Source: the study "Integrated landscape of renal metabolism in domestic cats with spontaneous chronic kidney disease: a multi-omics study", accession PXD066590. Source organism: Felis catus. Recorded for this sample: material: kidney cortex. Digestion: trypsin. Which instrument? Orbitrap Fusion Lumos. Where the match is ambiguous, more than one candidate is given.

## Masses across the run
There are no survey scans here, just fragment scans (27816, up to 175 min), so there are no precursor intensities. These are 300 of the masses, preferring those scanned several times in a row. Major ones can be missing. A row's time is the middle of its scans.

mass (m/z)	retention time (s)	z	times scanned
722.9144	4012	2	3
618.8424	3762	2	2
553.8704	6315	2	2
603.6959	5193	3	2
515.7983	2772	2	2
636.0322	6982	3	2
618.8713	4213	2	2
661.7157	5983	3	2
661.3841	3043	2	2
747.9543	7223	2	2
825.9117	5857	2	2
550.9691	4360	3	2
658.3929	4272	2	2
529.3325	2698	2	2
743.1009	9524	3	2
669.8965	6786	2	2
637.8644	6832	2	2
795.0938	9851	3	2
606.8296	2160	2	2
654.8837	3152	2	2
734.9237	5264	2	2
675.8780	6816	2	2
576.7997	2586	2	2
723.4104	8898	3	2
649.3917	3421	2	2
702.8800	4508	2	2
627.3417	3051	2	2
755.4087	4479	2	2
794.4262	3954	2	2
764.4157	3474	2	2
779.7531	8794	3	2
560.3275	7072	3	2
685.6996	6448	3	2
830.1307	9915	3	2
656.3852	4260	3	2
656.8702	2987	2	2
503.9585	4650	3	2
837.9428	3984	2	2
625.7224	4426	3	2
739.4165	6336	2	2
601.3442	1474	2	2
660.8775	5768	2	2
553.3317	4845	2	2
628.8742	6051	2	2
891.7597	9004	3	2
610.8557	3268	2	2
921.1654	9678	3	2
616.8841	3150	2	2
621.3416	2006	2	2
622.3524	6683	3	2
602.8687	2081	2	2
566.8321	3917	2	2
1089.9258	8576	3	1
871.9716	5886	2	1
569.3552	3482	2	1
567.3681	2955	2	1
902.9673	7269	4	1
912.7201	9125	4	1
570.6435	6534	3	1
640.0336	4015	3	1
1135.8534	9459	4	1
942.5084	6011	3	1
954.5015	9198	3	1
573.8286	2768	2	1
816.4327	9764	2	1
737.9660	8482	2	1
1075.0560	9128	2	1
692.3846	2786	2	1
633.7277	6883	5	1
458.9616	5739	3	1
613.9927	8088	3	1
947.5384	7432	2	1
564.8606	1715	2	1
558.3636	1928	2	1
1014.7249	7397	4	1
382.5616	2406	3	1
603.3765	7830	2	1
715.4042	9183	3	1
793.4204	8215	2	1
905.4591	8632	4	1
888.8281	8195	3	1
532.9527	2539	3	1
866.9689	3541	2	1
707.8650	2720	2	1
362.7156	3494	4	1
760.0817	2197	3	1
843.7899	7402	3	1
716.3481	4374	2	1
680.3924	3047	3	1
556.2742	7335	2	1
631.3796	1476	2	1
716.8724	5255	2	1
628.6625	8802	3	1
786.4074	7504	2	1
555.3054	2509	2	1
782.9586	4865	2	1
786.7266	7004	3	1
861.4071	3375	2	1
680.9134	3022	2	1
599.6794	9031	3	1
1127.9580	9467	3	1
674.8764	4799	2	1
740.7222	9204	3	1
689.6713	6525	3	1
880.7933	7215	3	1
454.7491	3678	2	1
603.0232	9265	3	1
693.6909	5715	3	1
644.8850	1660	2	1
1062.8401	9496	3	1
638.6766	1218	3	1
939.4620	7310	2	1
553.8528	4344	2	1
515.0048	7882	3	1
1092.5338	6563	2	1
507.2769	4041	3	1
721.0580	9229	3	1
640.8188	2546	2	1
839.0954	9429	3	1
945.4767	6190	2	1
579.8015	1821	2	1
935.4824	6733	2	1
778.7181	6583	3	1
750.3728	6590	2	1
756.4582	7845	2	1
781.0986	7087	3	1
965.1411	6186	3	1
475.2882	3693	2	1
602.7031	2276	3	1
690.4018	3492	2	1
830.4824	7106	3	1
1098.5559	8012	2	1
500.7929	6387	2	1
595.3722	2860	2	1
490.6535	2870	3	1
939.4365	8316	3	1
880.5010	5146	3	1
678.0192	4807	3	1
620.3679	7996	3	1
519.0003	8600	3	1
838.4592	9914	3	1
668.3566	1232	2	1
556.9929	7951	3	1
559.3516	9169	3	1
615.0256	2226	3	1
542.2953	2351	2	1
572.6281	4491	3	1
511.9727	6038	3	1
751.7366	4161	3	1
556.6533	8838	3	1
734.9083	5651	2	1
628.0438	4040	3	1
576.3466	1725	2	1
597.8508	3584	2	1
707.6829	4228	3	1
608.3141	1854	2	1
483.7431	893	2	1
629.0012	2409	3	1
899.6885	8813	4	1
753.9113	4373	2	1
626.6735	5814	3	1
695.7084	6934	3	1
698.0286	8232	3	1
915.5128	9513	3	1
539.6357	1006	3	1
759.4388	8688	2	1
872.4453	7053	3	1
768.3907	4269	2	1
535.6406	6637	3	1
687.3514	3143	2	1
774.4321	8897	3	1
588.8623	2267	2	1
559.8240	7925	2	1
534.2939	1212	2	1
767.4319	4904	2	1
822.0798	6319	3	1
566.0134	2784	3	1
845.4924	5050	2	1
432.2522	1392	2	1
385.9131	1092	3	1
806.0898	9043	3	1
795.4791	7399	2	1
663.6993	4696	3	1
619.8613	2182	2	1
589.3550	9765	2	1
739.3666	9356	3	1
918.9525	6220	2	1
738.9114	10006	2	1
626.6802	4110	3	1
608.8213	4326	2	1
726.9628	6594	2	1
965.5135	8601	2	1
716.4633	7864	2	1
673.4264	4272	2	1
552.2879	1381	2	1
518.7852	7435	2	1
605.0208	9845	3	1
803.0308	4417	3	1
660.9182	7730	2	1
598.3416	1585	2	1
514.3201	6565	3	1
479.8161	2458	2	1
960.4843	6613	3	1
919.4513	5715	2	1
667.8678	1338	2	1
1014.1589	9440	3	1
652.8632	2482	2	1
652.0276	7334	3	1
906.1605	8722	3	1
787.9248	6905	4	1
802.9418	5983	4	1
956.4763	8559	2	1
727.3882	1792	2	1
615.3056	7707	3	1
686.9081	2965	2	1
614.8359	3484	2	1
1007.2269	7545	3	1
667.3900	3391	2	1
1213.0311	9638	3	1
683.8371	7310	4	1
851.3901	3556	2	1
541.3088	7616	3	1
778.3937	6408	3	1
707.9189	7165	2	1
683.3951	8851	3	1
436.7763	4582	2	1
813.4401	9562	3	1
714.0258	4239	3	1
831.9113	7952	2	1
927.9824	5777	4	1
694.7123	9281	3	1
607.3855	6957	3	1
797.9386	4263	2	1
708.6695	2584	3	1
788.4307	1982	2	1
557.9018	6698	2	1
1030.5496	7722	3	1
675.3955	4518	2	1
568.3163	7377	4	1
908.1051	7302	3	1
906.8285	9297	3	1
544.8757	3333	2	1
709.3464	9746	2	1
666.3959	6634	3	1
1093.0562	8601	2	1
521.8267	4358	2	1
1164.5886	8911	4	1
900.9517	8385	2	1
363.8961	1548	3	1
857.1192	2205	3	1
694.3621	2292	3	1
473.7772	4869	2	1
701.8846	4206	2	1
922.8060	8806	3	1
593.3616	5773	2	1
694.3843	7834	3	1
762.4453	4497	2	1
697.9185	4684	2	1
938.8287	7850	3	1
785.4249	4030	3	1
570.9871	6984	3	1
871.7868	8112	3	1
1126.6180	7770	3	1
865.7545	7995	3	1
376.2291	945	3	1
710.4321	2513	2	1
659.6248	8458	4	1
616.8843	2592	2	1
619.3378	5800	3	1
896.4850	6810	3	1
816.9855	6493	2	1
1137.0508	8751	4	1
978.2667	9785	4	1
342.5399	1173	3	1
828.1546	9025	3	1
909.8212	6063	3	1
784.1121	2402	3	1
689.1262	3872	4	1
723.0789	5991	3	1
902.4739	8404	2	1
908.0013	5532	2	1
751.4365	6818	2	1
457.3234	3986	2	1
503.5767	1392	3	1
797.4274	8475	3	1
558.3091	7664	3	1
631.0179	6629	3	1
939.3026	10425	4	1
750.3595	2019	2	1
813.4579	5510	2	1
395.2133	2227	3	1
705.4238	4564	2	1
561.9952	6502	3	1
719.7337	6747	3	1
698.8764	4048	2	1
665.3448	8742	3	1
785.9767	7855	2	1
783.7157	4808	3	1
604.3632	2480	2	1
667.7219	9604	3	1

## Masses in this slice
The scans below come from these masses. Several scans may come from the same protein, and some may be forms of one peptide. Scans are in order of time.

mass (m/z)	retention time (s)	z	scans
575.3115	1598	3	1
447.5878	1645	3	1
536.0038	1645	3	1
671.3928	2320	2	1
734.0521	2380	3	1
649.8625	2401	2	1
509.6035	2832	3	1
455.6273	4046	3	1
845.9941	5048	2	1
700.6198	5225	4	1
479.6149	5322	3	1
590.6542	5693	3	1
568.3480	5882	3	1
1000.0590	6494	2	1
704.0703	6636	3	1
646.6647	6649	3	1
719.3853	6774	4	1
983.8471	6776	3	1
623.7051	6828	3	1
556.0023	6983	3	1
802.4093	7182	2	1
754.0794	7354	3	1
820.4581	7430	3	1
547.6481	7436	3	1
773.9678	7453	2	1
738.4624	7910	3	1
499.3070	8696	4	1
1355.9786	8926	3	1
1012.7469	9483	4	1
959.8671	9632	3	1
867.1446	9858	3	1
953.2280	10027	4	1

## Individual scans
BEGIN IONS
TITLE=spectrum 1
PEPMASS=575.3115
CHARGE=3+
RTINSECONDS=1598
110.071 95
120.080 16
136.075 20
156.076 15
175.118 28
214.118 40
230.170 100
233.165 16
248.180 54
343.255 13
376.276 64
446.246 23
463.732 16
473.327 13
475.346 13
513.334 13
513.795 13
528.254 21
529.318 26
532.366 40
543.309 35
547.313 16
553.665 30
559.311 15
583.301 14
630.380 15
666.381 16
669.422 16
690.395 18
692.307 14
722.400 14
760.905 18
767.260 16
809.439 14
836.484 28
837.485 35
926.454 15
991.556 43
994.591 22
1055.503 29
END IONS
Matches:
* [TMT6plex]-IGEHMEEHGVK[TMT6plex], very strong
Protein: Thioredoxin reductase 1, cytoplasmic (TXNRD1, A0ABI7XWG7)
Fragment ions: 110.071: H immonium, 230.170: whole tag, 343.255: b1, 376.276: y1, 463.732: b6 2+, 475.346: y2, 528.254: b7 2+, 529.318: b3, 532.366: y3, 666.381: b4, 669.422: y4, 926.454: b6, 1055.503: b7

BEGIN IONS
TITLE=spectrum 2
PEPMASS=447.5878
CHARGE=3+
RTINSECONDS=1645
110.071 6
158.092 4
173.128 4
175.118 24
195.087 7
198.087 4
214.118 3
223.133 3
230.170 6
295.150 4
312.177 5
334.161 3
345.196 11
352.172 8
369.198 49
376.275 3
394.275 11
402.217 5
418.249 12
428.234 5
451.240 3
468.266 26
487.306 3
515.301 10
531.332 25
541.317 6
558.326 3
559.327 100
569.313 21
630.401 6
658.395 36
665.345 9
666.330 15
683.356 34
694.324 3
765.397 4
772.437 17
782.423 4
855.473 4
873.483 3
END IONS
Matches:
* [TMT6plex]-DTLVNTVGHR, very strong
Protein: Enoyl-CoA delta isomerase 1 (ECI1, A0ABI7WFY7)
Fragment ions: 110.071: H immonium, 158.092: y1-NH3, 175.118: y1, 195.087: int GH, 214.118: int VN, 230.170: whole tag, 295.150: y2-NH3, 312.177: y2, 345.196: b1, 352.172: y3-NH3, 369.198: y3, 418.249: a2, 428.234: b2-H2O, 451.240: y4-NH3, 468.266: y4, 531.332: a3, 541.317: b3-H2O, 559.327: b3, 569.313: y5, 630.401: a4, 658.395: b4, 665.345: y6-H2O, 666.330: y6-NH3, 683.356: y6, 765.397: y7-NH3, 772.437: b5, 782.423: y7, 855.473: b6-H2O, 873.483: b6

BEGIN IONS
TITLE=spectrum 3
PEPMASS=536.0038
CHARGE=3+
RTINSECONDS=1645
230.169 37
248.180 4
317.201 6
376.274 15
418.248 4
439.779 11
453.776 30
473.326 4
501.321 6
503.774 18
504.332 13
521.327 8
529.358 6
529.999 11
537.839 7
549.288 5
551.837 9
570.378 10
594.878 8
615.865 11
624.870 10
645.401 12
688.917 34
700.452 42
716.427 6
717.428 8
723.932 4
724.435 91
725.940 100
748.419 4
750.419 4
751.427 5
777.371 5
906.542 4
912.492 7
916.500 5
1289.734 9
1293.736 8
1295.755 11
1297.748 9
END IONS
Matches:
* [TMT6plex]-STMK[TMT6plex]PVQK[TMT6plex], very strong
Protein: 78 kDa glucose-regulated protein (HSPA5, A0ABI7ZXH2)
Fragment ions: 230.169: whole tag, 317.201: b1, 376.274: y1, 418.248: b2, 453.776: b4 2+, 504.332: y2, 529.358: y5 2+, 529.999: prec-H2O 3+, 549.288: b3, 551.837: b6 2+, 594.878: y6 2+, 615.865: b7 2+, 645.401: y7 2+, 700.452: y4, 906.542: b4

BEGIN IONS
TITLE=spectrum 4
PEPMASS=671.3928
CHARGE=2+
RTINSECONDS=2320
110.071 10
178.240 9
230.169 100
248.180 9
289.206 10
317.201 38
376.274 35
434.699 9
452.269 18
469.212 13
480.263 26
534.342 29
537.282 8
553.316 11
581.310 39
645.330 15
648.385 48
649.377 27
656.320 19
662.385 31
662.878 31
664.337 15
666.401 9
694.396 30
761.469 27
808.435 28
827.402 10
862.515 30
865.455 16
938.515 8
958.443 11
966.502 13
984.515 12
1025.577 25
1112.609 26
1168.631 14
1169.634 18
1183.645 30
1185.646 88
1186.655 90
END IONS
Matches:
* [TMT6plex]-SYTLNGTK[TMT6plex], very strong
Protein: Glutaryl-CoA dehydrogenase, mitochondrial (GCDH, A0ABI8ART4)
Fragment ions: 230.169: whole tag, 289.206: a1, 317.201: b1, 376.274: y1, 452.269: a2, 480.263: b2, 534.342: y3, 553.316: a3, 581.310: b3, 648.385: y4, 662.385: prec-H2O 2+, 662.878: prec-NH3 2+, 666.401: a4, 694.396: b4, 761.469: y5, 808.435: b5, 862.515: y6, 865.455: b6, 938.515: a7, 966.502: b7, 1025.577: y7

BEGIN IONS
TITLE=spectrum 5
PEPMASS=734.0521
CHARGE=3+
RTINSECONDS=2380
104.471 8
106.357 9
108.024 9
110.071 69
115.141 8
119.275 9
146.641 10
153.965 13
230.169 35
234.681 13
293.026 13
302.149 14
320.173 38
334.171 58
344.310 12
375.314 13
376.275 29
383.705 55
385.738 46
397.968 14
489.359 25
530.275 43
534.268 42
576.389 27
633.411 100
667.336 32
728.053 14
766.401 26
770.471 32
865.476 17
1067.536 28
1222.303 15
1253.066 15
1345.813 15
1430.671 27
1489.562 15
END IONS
Matches:
* [TMT6plex]-GQDHVVSDFSEHGSLK[TMT6plex], very strong
Protein: Delta-1-pyrroline-5-carboxylate synthase (ALDH18A1, A0ABI7WVH9)
Fragment ions: 110.071: H immonium, 230.169: whole tag, 334.171: b4 2+, 376.275: y1, 383.705: b5 2+, 385.738: y5 2+, 489.359: y2, 530.275: b3, 534.268: b8 2+, 576.389: y3, 633.411: y4, 667.336: b4, 728.053: prec-H2O 3+, 766.401: b5, 770.471: y5, 865.476: b6, 1067.536: b8, 1430.671: b11

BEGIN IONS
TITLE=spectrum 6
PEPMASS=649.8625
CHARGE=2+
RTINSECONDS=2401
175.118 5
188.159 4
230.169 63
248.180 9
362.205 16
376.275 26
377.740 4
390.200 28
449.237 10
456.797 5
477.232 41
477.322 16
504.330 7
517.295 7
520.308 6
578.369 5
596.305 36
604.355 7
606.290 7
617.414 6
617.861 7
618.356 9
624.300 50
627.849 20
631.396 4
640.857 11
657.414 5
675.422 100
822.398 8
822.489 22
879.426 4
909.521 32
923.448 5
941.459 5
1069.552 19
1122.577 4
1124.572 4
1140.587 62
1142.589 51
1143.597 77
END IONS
Matches:
* [TMT6plex]-C[Carbamidomethyl]SFPTTK[TMT6plex], very strong
Protein: Hemoglobin subunit alpha (HBA, P07405) (or a close relative)
Fragment ions: 230.169: whole tag, 362.205: a1, 376.275: y1, 390.200: b1, 449.237: a2, 477.232: b2, 477.322: y2, 578.369: y3, 596.305: a3, 606.290: b3-H2O, 624.300: b3, 640.857: prec-H2O 2+, 657.414: y4-H2O, 675.422: y4, 822.398: b5, 822.489: y5, 909.521: y6, 923.448: b6

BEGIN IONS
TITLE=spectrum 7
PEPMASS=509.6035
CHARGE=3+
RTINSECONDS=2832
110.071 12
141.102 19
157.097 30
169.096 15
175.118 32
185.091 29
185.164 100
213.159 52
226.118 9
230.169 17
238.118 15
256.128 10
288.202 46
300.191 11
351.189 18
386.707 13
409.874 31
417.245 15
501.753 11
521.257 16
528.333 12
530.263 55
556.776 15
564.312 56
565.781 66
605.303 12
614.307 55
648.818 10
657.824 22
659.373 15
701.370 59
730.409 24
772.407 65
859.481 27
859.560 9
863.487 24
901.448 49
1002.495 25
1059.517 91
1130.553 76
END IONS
Matches:
* VLSPAGTEAHFELR, very strong
Protein: Ig-like domain-containing protein (A1BG, A0ABI8APP3)
Fragment ions: 110.071: H immonium, 141.102: int PA-CO, 157.097: int SP-CO, 169.096: int PA, 175.118: y1, 185.091: int SP, 185.164: a2, 213.159: b2, 226.118: int PAG, 238.118: int SPA-H2O, 256.128: int SPA, 288.202: y2, 300.191: b3, 351.189: y5 2+, 386.707: y6 2+, 409.874: y11 3+, 417.245: y3, 501.753: y8 2+, 521.257: y9-H2O 2+, 530.263: y9 2+, 556.776: y10-H2O 2+, 564.312: y4, 565.781: y10 2+, 605.303: y11-H2O 2+, 614.307: y11 2+, 648.818: y12-H2O 2+, 657.824: y12 2+, 701.370: y5, 772.407: y6, 901.448: y7, 1002.495: y8, 1059.517: y9, 1130.553: y10

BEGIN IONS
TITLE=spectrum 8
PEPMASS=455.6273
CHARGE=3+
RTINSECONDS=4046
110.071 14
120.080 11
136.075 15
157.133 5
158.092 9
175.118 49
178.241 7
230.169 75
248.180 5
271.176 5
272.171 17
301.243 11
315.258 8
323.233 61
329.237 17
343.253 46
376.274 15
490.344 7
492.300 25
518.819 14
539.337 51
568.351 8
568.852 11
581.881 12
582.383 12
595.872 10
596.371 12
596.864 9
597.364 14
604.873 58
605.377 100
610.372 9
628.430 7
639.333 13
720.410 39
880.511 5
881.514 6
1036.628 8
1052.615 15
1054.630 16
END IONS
Matches:
* [TMT6plex]-VYLDK[TMT6plex]LR, very strong
Protein: Enoyl-CoA delta isomerase 1 (ECI1, A0ABI7WFY7)
Fragment ions: 136.075: Y immonium, 158.092: y1-NH3, 175.118: y1, 230.169: whole tag, 271.176: y2-NH3, 301.243: a1, 323.233: y3 2+, 329.237: b1, 492.300: b2, 518.819: y6 2+, 539.337: b5 2+, 628.430: y3-NH3, 720.410: b4, 1036.628: y6

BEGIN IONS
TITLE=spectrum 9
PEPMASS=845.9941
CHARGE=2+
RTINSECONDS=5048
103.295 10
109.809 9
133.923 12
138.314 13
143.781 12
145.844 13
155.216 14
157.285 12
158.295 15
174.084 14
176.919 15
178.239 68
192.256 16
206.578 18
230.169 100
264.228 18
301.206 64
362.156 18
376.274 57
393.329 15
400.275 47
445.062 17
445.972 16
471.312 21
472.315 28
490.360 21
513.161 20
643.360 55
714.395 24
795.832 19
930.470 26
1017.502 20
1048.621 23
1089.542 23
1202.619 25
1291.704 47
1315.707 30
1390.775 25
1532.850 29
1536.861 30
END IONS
Matches:
* [TMT6plex]-AVAGDASESALLK[TMT6plex] isolated at M+1, strong
Protein: Sodium/potassium-transporting ATPase subunit alpha (ATP1A1, A0ABI8A2Q4)
Fragment ions: 230.169: whole tag, 301.206: b1, 376.274: y1, 400.275: b2, 471.312: b3, 643.360: b5, 714.395: b6, 930.470: b8, 1017.502: b9
Probably mixed in: [TMT6plex]-AVVEEM[Oxidation]QGLLK[TMT6plex]/2 at m/z 845.99, with 1089.542: b8, 1202.619: b9, 1291.704: y9, 1315.707: b10, 1390.775: y10

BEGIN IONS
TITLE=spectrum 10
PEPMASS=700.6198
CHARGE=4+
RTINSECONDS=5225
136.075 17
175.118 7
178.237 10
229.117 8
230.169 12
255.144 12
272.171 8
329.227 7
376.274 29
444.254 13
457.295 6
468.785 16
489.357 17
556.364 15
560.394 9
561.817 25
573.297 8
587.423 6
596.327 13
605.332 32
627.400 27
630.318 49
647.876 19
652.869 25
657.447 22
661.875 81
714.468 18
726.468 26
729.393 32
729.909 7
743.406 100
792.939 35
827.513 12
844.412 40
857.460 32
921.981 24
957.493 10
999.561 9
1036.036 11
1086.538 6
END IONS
Matches:
* [TMT6plex]-K[TMT6plex]HPDADSLYVEEIDVGETAPR, very strong
Protein: tRNA-binding domain-containing protein (AIMP1, A0ABI7ZJ97)
Fragment ions: 136.075: Y immonium, 175.118: y1, 229.117: int VE, 230.169: whole tag, 255.144: y2-NH3, 272.171: y2, 444.254: y4, 468.785: b4 2+, 561.817: b6 2+, 573.297: y5, 587.423: b1, 596.327: b7-H2O 2+, 605.332: b7 2+, 630.318: y6, 652.869: b8-H2O 2+, 661.875: b8 2+, 743.406: b9 2+, 792.939: b10 2+, 844.412: y8, 857.460: b11 2+, 921.981: b12 2+, 957.493: y9, 1036.036: b14 2+, 1086.538: y10
Probably mixed in: [TMT6plex]-QVVAVTGDGTNDGPALK[TMT6plex]/3 at m/z 700.73, with 376.274: y1, 457.295: b2, 489.357: y2, 556.364: b3, 560.394: y3, 627.400: b4, 657.447: y4, 714.468: y5, 726.468: b5, 827.513: b6, 999.561: b8

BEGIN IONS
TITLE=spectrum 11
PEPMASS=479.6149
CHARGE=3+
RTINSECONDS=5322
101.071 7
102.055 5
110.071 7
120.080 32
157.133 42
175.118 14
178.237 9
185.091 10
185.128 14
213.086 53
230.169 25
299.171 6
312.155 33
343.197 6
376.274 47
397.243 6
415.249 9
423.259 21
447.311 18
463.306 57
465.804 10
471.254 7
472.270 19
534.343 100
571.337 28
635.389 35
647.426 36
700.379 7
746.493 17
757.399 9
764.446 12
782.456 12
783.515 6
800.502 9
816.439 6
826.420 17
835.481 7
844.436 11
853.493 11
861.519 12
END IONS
Matches:
* AITGIQAFTASK[TMT6plex], very strong
Protein: Glutaryl-CoA dehydrogenase, mitochondrial (GCDH, A0ABI8ART4)
Fragment ions: 101.071: Q immonium, 120.080: F immonium, 157.133: a2, 185.128: b2, 230.169: whole tag, 299.171: int GIQ, 343.197: b4, 376.274: y1, 463.306: y2, 534.343: y3, 635.389: y4, 764.446: y5-H2O, 782.456: y5, 835.481: y6-H2O, 853.493: y6

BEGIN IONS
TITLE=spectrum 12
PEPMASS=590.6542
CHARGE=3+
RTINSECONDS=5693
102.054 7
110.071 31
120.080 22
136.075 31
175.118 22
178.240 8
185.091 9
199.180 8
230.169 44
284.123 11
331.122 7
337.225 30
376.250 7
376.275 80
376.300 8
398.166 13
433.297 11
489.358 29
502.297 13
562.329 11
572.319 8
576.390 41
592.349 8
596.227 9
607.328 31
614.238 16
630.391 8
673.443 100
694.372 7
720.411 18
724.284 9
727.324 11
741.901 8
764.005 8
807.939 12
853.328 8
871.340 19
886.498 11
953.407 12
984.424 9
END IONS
Matches:
* QEPGENSEILPSLK[TMT6plex], strong
Protein: Glutathione peroxidase (GPX3, A0ABI7YDU6)
Fragment ions: 102.054: E immonium, 185.091: int PS, 230.169: whole tag, 284.123: int EPG, 331.122: int ENS, 337.225: y4 2+, 376.275: y1, 398.166: int PGEN, 489.358: y2, 576.390: y3, 614.238: int PGENSE, 673.443: y4, 724.284: b7-H2O, 853.328: b8-H2O, 871.340: b8, 984.424: b9

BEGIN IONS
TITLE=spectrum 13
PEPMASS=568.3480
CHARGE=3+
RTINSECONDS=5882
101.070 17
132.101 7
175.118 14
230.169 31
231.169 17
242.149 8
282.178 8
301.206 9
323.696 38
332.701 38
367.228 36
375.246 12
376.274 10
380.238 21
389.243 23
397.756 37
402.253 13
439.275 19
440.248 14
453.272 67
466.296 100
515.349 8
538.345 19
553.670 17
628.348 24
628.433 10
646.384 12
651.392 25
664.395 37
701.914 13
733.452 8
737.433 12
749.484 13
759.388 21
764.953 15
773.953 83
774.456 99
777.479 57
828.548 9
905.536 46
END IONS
Matches:
* [TMT6plex]-ATPEMVSLLK[TMT6plex]R, very strong
Protein: Glutaryl-CoA dehydrogenase, mitochondrial (GCDH, A0ABI8ART4)
Fragment ions: 175.118: y1, 230.169: whole tag, 301.206: b1, 402.253: b2, 515.349: y2-NH3, 538.345: y7 2+, 628.348: b4, 628.433: y3-NH3, 651.392: y9 2+, 701.914: y10 2+, 759.388: b5, 764.953: b10 2+, 828.548: y5-NH3

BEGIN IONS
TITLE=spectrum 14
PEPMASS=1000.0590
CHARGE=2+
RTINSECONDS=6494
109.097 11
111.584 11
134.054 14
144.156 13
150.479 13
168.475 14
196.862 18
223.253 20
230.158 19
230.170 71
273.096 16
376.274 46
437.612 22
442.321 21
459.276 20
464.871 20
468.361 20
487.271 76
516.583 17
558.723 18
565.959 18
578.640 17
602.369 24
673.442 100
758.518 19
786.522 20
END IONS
Matches:
* [TMT6plex]-QEPGENSEILPSLK[TMT6plex], strong
Protein: Glutathione peroxidase (GPX3, A0ABI7YDU6)
Fragment ions: 230.170: whole tag, 376.274: y1, 459.276: a2, 487.271: b2, 673.442: y4, 786.522: y5

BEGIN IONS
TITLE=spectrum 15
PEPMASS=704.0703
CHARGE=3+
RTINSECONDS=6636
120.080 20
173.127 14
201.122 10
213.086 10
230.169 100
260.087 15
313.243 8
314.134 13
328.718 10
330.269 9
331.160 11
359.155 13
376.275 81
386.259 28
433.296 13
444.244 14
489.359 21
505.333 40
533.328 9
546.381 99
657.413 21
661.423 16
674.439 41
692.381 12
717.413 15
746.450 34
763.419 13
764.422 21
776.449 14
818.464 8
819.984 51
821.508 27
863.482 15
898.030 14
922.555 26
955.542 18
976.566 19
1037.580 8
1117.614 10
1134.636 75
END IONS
Matches:
* LSDGVFK[TMT6plex]PDTFQGLK[TMT6plex], very strong
Protein: LRRNT domain-containing protein (PRELP, A0ABI7XYS0)
Fragment ions: 120.080: F immonium, 173.127: a2, 201.122: b2, 213.086: int PD, 230.169: whole tag, 260.087: int SDG, 314.134: int PDT, 359.155: int SDGV, 376.275: y1, 489.359: y2, 505.333: int FK[TMT6plex], 546.381: y3, 657.413: y4-NH3, 661.423: int GVFK[TMT6plex], 674.439: y4, 717.413: int FK[TMT6plex]PD, 746.450: y9 2+, 819.984: y10 2+, 821.508: y5, 898.030: y12 2+, 922.555: y6, 955.542: y13 2+, 976.566: b7, 1037.580: y7, 1117.614: y8-NH3, 1134.636: y8

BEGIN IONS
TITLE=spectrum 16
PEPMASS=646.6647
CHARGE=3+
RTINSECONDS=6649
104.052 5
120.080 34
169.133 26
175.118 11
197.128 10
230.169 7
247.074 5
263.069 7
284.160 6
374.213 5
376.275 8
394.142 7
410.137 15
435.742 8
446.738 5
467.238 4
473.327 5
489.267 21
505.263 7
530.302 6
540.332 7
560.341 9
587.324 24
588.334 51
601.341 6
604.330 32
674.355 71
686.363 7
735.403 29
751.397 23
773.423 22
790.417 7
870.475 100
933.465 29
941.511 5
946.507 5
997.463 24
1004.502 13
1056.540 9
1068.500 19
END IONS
Matches:
* [TMT6plex]-MGAVFM[Oxidation]DAPVSGGVGAAR, moderate
* [TMT6plex]-M[Oxidation]GAVFMDAPVSGGVGAAR, very weak
Too few site-determining ions to place the modification firmly.
Protein: 3-hydroxyisobutyrate dehydrogenase (HIBADH, A0ABI7XB76)
Fragment ions, assuming the first: 104.052: M immonium, 120.080: F immonium, 169.133: int PV-CO, 175.118: y1, 197.128: int PV, 230.169: whole tag, 263.069: int M[Oxidation]D, 284.160: int PVS, 374.213: y4, 410.137: int FM[Oxidation]D, 435.742: y10 2+, 489.267: b3, 530.302: y6, 560.341: a4, 587.324: y7, 588.334: b4, 674.355: y8, 735.403: b5, 773.423: y9, 870.475: y10, 933.465: b7-CH4SO, 941.511: y11, 997.463: b7, 1004.502: b8-CH4SO, 1056.540: y12, 1068.500: b8

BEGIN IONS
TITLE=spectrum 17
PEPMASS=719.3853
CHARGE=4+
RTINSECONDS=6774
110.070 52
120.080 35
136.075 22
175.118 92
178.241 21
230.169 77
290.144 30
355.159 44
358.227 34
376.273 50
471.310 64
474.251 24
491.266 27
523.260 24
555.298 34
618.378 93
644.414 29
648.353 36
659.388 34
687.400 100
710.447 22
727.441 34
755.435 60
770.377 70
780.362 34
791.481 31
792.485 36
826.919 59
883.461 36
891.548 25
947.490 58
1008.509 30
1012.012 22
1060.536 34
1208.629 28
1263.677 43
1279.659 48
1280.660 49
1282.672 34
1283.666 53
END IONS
Matches:
* [TMT6plex]-QLFHPEQLITGK[TMT6plex]EDAAN[Deamidated]NYAR, strong
Protein: Tubulin alpha chain (TUBA4A, A0ABI8A487)
Fragment ions: 110.070: H immonium, 120.080: F immonium, 136.075: Y immonium, 175.118: y1, 230.169: whole tag, 355.159: int PEQ, 358.227: b1, 471.310: b2, 491.266: b6 2+, 523.260: y4, 555.298: b7 2+, 618.378: b3, 727.441: a4, 755.435: b4, 770.377: y12 2+, 780.362: y7, 826.919: y13 2+, 883.461: y14 2+, 947.490: y15 2+, 1012.012: y16 2+, 1060.536: y17 2+

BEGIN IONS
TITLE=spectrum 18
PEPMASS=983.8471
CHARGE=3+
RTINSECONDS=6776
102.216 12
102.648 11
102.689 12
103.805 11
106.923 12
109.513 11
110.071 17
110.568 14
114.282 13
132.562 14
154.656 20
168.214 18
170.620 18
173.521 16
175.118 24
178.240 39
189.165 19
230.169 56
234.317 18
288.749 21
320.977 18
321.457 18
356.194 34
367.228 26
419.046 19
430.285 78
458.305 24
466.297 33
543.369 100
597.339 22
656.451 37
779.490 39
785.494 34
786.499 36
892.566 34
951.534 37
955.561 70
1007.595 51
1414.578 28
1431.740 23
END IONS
Matches:
* [TMT6plex]-HVMNLESVNTYEGTHDIHALILGR isolated at M+1, strong
Protein: Glutaryl-CoA dehydrogenase, mitochondrial (GCDH, A0ABI8ART4)
Fragment ions: 110.071: H immonium, 175.118: y1, 230.169: whole tag, 356.194: b4 2+, 367.228: b1, 458.305: y4, 466.297: b2, 597.339: b3, 779.490: y7, 892.566: y8, 1007.595: y9

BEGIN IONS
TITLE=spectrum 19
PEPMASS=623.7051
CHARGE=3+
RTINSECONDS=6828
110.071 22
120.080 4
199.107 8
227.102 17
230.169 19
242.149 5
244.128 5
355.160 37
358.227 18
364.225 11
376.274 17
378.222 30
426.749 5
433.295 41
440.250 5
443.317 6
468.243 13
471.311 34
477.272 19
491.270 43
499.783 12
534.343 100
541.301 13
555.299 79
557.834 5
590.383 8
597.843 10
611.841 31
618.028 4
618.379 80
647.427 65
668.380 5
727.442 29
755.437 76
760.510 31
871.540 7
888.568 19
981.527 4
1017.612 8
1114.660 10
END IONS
Relative to scan 17, the neutral mass is about 1005.42 Da lighter. The peaks in common include scan 17's b1, b2, b3, b4, b6 2+ and b7 2+. Shifted by that mass, divided by the ion's charge: that scan's y17 2+ to 557.834 (y8 2+ here).
Matches:
* [TMT6plex]-QLFHPEQLITGK[TMT6plex], very strong
Protein: Tubulin alpha chain (TUBA4A, A0ABI8A487)
Fragment ions: 110.071: H immonium, 120.080: F immonium, 199.107: int PE-CO, 227.102: int PE, 230.169: whole tag, 242.149: int QL, 355.160: int PEQ, 358.227: b1, 376.274: y1, 378.222: b4 2+, 426.749: b5 2+, 433.295: y2, 443.317: a2, 468.243: int PEQL, 471.311: b2, 491.270: b6 2+, 534.343: y3, 555.299: b7 2+, 557.834: y8 2+, 590.383: a3, 611.841: b8 2+, 618.028: prec-NH3 3+, 618.379: b3, 647.427: y4, 668.380: b9 2+, 727.442: a4, 755.437: b4, 760.510: y5, 871.540: y6-NH3, 888.568: y6, 981.527: b6, 1017.612: y7, 1114.660: y8

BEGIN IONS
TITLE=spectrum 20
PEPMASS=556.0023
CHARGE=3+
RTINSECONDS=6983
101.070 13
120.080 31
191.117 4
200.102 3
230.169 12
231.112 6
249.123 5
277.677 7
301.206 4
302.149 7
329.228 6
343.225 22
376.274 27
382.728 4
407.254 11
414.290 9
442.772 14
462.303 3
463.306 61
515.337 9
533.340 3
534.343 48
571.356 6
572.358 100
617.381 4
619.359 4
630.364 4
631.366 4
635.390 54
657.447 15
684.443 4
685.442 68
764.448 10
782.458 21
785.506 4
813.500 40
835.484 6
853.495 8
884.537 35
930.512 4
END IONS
Relative to scan 11, the neutral mass is about 229.16 Da heavier. Recurring here: scan 11's y1, y2, y3, y4, y5 and y6. Shifted by that mass: scan 11's b2 to 414.290, b4 to 572.358.
Matches:
* [TMT6plex]-AITGIQAFTASK[TMT6plex], very strong
Protein: Glutaryl-CoA dehydrogenase, mitochondrial (GCDH, A0ABI8ART4)
Fragment ions: 101.070: Q immonium, 120.080: F immonium, 200.102: int QA, 230.169: whole tag, 231.112: int FT-H2O, 249.123: int FT, 301.206: b1, 376.274: y1, 382.728: y5-H2O 2+, 414.290: b2, 463.306: y2, 515.337: b3, 534.343: y3, 572.358: b4, 617.381: y4-H2O, 635.390: y4, 657.447: a5, 685.442: b5, 764.448: y5-H2O, 782.458: y5, 785.506: a6, 813.500: b6, 835.484: y6-H2O, 853.495: y6, 884.537: b7

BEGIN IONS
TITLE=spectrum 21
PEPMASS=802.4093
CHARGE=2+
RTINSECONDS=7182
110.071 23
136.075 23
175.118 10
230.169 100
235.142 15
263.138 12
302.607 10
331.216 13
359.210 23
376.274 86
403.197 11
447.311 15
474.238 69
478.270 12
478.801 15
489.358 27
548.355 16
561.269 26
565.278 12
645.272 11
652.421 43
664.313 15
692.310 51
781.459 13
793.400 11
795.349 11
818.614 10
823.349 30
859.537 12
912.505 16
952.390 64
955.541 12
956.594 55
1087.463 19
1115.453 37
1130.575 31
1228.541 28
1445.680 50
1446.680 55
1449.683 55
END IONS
Matches:
* [TMT6plex]-EDSMMEYLK[TMT6plex], very strong
Protein: FERM domain-containing protein (RDX, A0ABI7XKC6)
Fragment ions: 136.075: Y immonium, 230.169: whole tag, 331.216: a1, 359.210: b1, 376.274: y1, 474.238: b2, 489.358: y2, 561.269: b3, 652.421: y3, 664.313: a4, 692.310: b4, 781.459: y4, 793.400: prec-H2O 2+, 795.349: a5, 823.349: b5, 912.505: y5, 952.390: b6, 1087.463: a7, 1115.453: b7, 1130.575: y7, 1228.541: b8

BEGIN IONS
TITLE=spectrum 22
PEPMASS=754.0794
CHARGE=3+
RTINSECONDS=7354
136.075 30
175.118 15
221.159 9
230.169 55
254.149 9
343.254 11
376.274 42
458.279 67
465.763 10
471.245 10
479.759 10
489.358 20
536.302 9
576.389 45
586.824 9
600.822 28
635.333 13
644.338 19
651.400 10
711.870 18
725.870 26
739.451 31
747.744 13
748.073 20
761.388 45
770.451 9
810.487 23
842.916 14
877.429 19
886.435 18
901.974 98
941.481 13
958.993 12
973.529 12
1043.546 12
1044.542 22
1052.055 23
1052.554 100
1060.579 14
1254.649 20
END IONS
Matches:
* [TMT6plex]-IDTRNELESYAYSLK[TMT6plex], very strong
Protein: 78 kDa glucose-regulated protein (HSPA5, A0ABI7ZXH2)
Fragment ions: 136.075: Y immonium, 230.169: whole tag, 343.254: b1, 376.274: y1, 458.279: b2, 471.245: b6-NH3 2+, 479.759: b6 2+, 489.358: y2, 536.302: b7 2+, 576.389: y3, 600.822: b8 2+, 635.333: b9-H2O 2+, 644.338: b9 2+, 725.870: b10 2+, 739.451: y4, 748.073: prec-H2O 3+, 761.388: b11 2+, 810.487: y5, 842.916: b12 2+, 877.429: b13-H2O 2+, 886.435: b13 2+, 901.974: y13 2+, 941.481: b6-NH3, 1060.579: y7

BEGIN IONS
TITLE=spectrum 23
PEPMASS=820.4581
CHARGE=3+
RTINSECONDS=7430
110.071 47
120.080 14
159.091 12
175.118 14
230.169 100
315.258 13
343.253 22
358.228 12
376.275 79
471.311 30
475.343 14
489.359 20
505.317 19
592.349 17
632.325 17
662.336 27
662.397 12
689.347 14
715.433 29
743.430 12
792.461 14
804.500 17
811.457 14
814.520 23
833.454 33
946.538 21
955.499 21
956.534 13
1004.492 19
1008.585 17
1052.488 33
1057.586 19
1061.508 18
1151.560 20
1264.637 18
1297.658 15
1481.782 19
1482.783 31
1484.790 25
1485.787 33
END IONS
Matches:
* [TMT6plex]-QIPFPSGTPLQANSTVSEK[TMT6plex], very strong
Protein: tRNA-binding domain-containing protein (AIMP1, A0ABI7ZJ97)
Fragment ions: 120.080: F immonium, 230.169: whole tag, 358.228: b1, 376.275: y1, 471.311: b2, 505.317: y2, 592.349: y3, 715.433: b4, 792.461: y5, 956.534: b7, 1057.586: b8

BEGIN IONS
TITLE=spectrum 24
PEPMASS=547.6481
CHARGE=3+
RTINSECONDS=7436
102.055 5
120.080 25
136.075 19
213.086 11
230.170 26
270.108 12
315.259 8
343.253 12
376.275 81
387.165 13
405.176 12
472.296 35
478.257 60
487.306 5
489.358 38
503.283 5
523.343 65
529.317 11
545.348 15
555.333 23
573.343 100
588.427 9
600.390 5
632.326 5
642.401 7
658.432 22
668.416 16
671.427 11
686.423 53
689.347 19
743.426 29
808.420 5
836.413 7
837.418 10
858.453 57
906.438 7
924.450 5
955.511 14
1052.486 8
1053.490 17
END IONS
Matches:
* [TMT6plex]-IETIPN[Deamidated]GYFK[TMT6plex], very strong
Protein: LRRNT domain-containing protein (PRELP, A0ABI7XYS0)
Fragment ions: 102.055: E immonium, 120.080: F immonium, 136.075: Y immonium, 213.086: int PN[Deamidated], 230.170: whole tag, 270.108: int PN[Deamidated]G, 315.259: a1, 343.253: b1, 376.275: y1, 472.296: b2, 478.257: y6 2+, 523.343: y2, 545.348: a3, 555.333: b3-H2O, 573.343: b3, 658.432: a4, 668.416: b4-H2O, 686.423: b4, 743.426: y4, 858.453: y5

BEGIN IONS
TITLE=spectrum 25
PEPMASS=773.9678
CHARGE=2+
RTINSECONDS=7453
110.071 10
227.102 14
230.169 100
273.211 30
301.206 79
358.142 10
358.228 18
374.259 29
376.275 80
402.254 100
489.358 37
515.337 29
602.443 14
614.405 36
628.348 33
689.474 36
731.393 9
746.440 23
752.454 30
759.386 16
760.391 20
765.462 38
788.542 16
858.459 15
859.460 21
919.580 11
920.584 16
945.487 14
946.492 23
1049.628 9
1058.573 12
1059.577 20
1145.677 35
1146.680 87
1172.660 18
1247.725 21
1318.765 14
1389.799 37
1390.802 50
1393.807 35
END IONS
Compared with scan 13, the neutral mass is about 156.10 Da lighter. The peaks in common include scan 13's b1, b2, b4 and b5.
Matches:
* [TMT6plex]-ATPEMVSLLK[TMT6plex], very strong
Protein: Glutaryl-CoA dehydrogenase, mitochondrial (GCDH, A0ABI8ART4)
Fragment ions: 227.102: int PE, 230.169: whole tag, 273.211: a1, 301.206: b1, 358.142: int PEM, 374.259: a2, 376.275: y1, 402.254: b2, 489.358: y2, 602.443: y3, 628.348: b4, 689.474: y4, 731.393: a5, 759.386: b5, 788.542: y5, 858.459: b6, 919.580: y6, 945.487: b7, 1058.573: b8, 1145.677: y8

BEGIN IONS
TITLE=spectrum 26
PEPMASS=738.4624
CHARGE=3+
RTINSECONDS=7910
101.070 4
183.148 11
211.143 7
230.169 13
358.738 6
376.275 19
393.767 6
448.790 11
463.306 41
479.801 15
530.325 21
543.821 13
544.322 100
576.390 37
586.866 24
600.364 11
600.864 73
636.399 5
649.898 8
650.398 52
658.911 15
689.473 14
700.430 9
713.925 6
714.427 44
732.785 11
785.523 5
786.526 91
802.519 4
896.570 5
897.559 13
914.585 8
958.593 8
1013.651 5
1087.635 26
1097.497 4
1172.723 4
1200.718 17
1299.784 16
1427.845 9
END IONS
Matches:
* [TMT6plex]-K[TMT6plex]ELEEIVQPIISK[TMT6plex], very strong
Protein: 78 kDa glucose-regulated protein (HSPA5, A0ABI7ZXH2)
Fragment ions: 101.070: Q immonium, 183.148: int PI-CO, 211.143: int PI, 230.169: whole tag, 358.738: b2 2+, 376.275: y1, 393.767: y5 2+, 448.790: y6-H2O 2+, 463.306: y2, 479.801: b4 2+, 544.322: b5 2+, 576.390: y3, 600.864: b6 2+, 650.398: b7 2+, 689.473: y4, 714.427: b8 2+, 732.785: prec-NH3 3+, 786.526: y5, 896.570: y6-H2O, 897.559: y6-NH3, 914.585: y6, 958.593: b4, 1013.651: y7, 1087.635: b5, 1172.723: a6, 1200.718: b6, 1299.784: b7, 1427.845: b8

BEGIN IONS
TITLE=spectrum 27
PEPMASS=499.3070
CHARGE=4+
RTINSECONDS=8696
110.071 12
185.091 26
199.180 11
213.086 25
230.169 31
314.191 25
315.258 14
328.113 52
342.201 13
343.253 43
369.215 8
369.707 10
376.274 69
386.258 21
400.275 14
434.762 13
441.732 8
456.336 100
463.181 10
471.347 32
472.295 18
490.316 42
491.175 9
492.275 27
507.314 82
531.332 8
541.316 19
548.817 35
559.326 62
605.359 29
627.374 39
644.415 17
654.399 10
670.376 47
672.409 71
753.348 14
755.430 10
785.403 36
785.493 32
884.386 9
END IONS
Matches:
* [TMT6plex]-LESLLLLDLQHNK[TMT6plex], very strong
Protein: LRRNT domain-containing protein (PRELP, A0ABI7XYS0)
Fragment ions: 110.071: H immonium, 230.169: whole tag, 314.191: y3 2+, 315.258: a1, 342.201: int LLD, 343.253: b1, 369.707: y4-NH3 2+, 376.274: y1, 434.762: y5 2+, 472.295: b2, 490.316: y2, 492.275: y6 2+, 531.332: a3, 541.316: b3-H2O, 548.817: y7 2+, 559.326: b3, 605.359: y8 2+, 627.374: y3, 644.415: a4, 654.399: b4-H2O, 672.409: b4, 755.430: y4, 785.493: b5

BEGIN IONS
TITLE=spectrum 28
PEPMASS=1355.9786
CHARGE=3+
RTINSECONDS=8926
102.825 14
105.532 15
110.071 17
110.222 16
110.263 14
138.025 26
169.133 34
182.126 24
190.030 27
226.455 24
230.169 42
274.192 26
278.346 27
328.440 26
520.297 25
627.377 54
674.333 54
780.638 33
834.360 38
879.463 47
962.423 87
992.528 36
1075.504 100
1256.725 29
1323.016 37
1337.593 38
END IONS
Matches: unknown

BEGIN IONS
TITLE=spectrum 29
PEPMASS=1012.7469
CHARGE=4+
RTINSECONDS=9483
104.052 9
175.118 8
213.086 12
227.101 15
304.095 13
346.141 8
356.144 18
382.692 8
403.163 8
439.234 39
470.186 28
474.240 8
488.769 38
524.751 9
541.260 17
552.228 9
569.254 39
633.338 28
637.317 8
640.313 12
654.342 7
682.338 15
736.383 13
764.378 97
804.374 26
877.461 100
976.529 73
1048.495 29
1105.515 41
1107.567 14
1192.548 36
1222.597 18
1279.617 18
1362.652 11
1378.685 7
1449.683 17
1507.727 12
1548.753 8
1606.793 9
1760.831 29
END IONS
Matches:
* [TMT6plex]-ASSTGMIVMDGVEVPEENVLPDVSGLSGPFGC[Carbamidomethyl]LNNAR, very strong
Protein: Glutaryl-CoA dehydrogenase, mitochondrial (GCDH, A0ABI8ART4)
Fragment ions: 104.052: M immonium, 175.118: y1, 213.086: int PD, 227.101: int PE, 304.095: int MDG, 346.141: int VMD, 356.144: int PEE, 403.163: int VMDG, 470.186: int PEEN, 474.240: y4, 524.751: y9 2+, 569.254: int PEENV, 633.338: b5, 682.338: int PEENVL, 736.383: a6, 764.378: b6, 804.374: y7, 877.461: b7, 976.529: b8, 1048.495: y9, 1105.515: y10, 1107.567: b9, 1192.548: y11, 1222.597: b10, 1279.617: b11, 1362.652: y13, 1378.685: b12, 1449.683: y14, 1507.727: b13, 1548.753: y15, 1606.793: b14, 1760.831: y17

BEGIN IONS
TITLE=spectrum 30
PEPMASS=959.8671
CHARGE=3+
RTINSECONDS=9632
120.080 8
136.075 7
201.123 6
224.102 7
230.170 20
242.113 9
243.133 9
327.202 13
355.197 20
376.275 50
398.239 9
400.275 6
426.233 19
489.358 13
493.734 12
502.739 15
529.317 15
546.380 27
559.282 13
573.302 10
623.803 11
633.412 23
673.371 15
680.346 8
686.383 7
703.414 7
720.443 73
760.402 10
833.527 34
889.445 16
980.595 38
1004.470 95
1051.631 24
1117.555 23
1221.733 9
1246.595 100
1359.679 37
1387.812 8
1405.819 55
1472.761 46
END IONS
Matches:
* [TMT6plex]-GIESGSEDLEILPSGLAFISSGLK[TMT6plex], very strong
Protein: Paraoxonase (PON1, A0ABI7WBS0)
Fragment ions: 120.080: F immonium, 201.123: int IS, 224.102: int PSG-H2O, 230.170: whole tag, 242.113: int PSG, 243.133: int IE, 355.197: int LPSG, 376.275: y1, 400.275: b2, 426.233: int PSGLA, 489.358: y2, 529.317: b3, 546.380: y3, 573.302: int PSGLAF, 633.412: y4, 673.371: b5, 703.414: y12 2+, 720.443: y5, 760.402: b6, 833.527: y6, 889.445: b7, 980.595: y7, 1004.470: b8, 1051.631: y8, 1117.555: b9, 1221.733: y10, 1246.595: b10, 1359.679: b11, 1387.812: y12-H2O, 1405.819: y12, 1472.761: b12

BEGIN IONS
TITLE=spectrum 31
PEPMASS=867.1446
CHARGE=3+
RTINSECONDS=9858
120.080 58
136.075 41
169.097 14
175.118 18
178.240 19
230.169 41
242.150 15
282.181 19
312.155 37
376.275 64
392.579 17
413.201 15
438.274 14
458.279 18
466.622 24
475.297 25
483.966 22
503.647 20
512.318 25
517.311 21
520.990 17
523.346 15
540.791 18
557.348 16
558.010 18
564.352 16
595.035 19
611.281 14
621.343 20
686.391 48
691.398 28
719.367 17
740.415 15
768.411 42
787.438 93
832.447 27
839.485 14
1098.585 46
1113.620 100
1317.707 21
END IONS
Matches:
* [TMT6plex]-DVLETPVDLAGFPALLSDTAGLR, strong
Protein: TrmE-type G domain-containing protein (GTPBP3, A0ABI8A7D1)
Fragment ions: 120.080: F immonium, 169.097: int PA, 175.118: y1, 230.169: whole tag, 242.150: int LAG, 282.181: int PAL, 312.155: int PVD, 413.201: int TPVD, 517.311: y5, 557.348: b3, 686.391: b4, 719.367: y7, 787.438: b5, 832.447: y8, 1098.585: b8, 1113.620: y11, 1317.707: y13

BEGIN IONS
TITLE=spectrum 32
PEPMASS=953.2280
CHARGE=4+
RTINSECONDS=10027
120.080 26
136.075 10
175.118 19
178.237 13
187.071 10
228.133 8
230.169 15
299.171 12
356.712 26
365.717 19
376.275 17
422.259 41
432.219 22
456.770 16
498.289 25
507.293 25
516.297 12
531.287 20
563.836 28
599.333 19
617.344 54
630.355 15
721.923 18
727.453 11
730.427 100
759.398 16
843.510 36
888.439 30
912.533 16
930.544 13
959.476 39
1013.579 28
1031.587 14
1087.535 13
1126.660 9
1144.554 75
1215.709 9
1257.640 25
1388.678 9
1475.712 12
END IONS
Matches:
* [TMT6plex]-ASGATILSTLANLEGEETFEASMLGQAEEVVQER, very strong
Protein: T-complex protein 1 subunit alpha (TCP1, A0ABI7Z4U7)
Fragment ions: 120.080: F immonium, 175.118: y1, 187.071: int EG, 228.133: int NL, 230.169: whole tag, 299.171: int LAN, 432.219: y3, 498.289: b4-H2O, 516.297: b4, 531.287: y4, 599.333: b5-H2O, 617.344: b5, 630.355: y5, 730.427: b6, 759.398: y6, 843.510: b7, 888.439: y7, 912.533: b8-H2O, 930.544: b8, 959.476: y8, 1013.579: b9-H2O, 1031.587: b9, 1087.535: y9, 1126.660: b10-H2O, 1144.554: y10, 1215.709: b11, 1257.640: y11, 1388.678: y12, 1475.712: y13

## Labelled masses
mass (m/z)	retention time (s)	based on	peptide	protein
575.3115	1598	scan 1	[TMT6plex]-IGEHMEEHGVK[TMT6plex]	TXNRD1
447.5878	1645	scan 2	[TMT6plex]-DTLVNTVGHR	ECI1
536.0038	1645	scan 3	[TMT6plex]-STMK[TMT6plex]PVQK[TMT6plex]	HSPA5
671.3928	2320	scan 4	[TMT6plex]-SYTLNGTK[TMT6plex]	GCDH
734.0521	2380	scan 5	[TMT6plex]-GQDHVVSDFSEHGSLK[TMT6plex]	ALDH18A1
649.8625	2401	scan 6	[TMT6plex]-C[Carbamidomethyl]SFPTTK[TMT6plex]	HBA (or a close relative)
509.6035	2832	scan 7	VLSPAGTEAHFELR	A1BG
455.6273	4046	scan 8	[TMT6plex]-VYLDK[TMT6plex]LR	ECI1
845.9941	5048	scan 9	[TMT6plex]-AVAGDASESALLK[TMT6plex] isolated at M+1	ATP1A1
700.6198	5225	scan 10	[TMT6plex]-K[TMT6plex]HPDADSLYVEEIDVGETAPR	AIMP1
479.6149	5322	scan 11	AITGIQAFTASK[TMT6plex]	GCDH
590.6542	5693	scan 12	QEPGENSEILPSLK[TMT6plex]	GPX3
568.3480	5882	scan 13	[TMT6plex]-ATPEMVSLLK[TMT6plex]R	GCDH
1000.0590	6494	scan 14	[TMT6plex]-QEPGENSEILPSLK[TMT6plex]	GPX3
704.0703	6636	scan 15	LSDGVFK[TMT6plex]PDTFQGLK[TMT6plex]	PRELP
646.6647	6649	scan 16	[TMT6plex]-MGAVFM[Oxidation]DAPVSGGVGAAR (site uncertain)	HIBADH
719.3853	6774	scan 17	[TMT6plex]-QLFHPEQLITGK[TMT6plex]EDAAN[Deamidated]NYAR	TUBA4A
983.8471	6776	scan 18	[TMT6plex]-HVMNLESVNTYEGTHDIHALILGR isolated at M+1	GCDH
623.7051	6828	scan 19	[TMT6plex]-QLFHPEQLITGK[TMT6plex]	TUBA4A
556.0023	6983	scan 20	[TMT6plex]-AITGIQAFTASK[TMT6plex]	GCDH
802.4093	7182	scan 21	[TMT6plex]-EDSMMEYLK[TMT6plex]	RDX
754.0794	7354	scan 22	[TMT6plex]-IDTRNELESYAYSLK[TMT6plex]	HSPA5
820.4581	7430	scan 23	[TMT6plex]-QIPFPSGTPLQANSTVSEK[TMT6plex]	AIMP1
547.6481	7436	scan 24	[TMT6plex]-IETIPN[Deamidated]GYFK[TMT6plex]	PRELP
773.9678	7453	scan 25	[TMT6plex]-ATPEMVSLLK[TMT6plex]	GCDH
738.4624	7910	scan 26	[TMT6plex]-K[TMT6plex]ELEEIVQPIISK[TMT6plex]	HSPA5
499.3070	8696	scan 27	[TMT6plex]-LESLLLLDLQHNK[TMT6plex]	PRELP
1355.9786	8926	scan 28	unknown	-
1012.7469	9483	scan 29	[TMT6plex]-ASSTGMIVMDGVEVPEENVLPDVSGLSGPFGC[Carbamidomethyl]LNNAR	GCDH
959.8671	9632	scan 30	[TMT6plex]-GIESGSEDLEILPSGLAFISSGLK[TMT6plex]	PON1
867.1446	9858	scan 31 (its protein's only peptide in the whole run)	[TMT6plex]-DVLETPVDLAGFPALLSDTAGLR	GTPBP3 (rests on one peptide)
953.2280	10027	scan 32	[TMT6plex]-ASGATILSTLANLEGEETFEASMLGQAEEVVQER	TCP1

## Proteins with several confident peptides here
- Scans 2 and 8: 2 peptides of Enoyl-CoA delta isomerase 1 (ECI1, A0ABI7WFY7). These scans cover residues 321-330 and 422-428 of its 432 residues.
- Scans 3, 22 and 26: 3 peptides of 78 kDa glucose-regulated protein (HSPA5, A0ABI7ZXH2). These scans cover residues 337-344, 559-573 and 621-633 of its 654 residues.
- Scans 4, 11, 13, 18, 20, 25 and 29: 6 peptides of Glutaryl-CoA dehydrogenase, mitochondrial (GCDH, A0ABI8ART4). These scans cover residues 203-210, 258-294, 362-372 and 403-438 of its 438 residues.
- Scans 10 and 23: 2 peptides of tRNA-binding domain-containing protein (AIMP1, A0ABI7ZJ97). These scans cover residues 86-104 and 173-193 of its 318 residues.
- Scans 15, 24 and 27: 3 peptides of LRRNT domain-containing protein (PRELP, A0ABI7XYS0). These scans cover residues 191-218 and 251-260 of its 379 residues.
- Scans 17 and 19: 2 peptides of Tubulin alpha chain (TUBA4A, A0ABI8A487). These scans cover residues 96-116 of its 459 residues.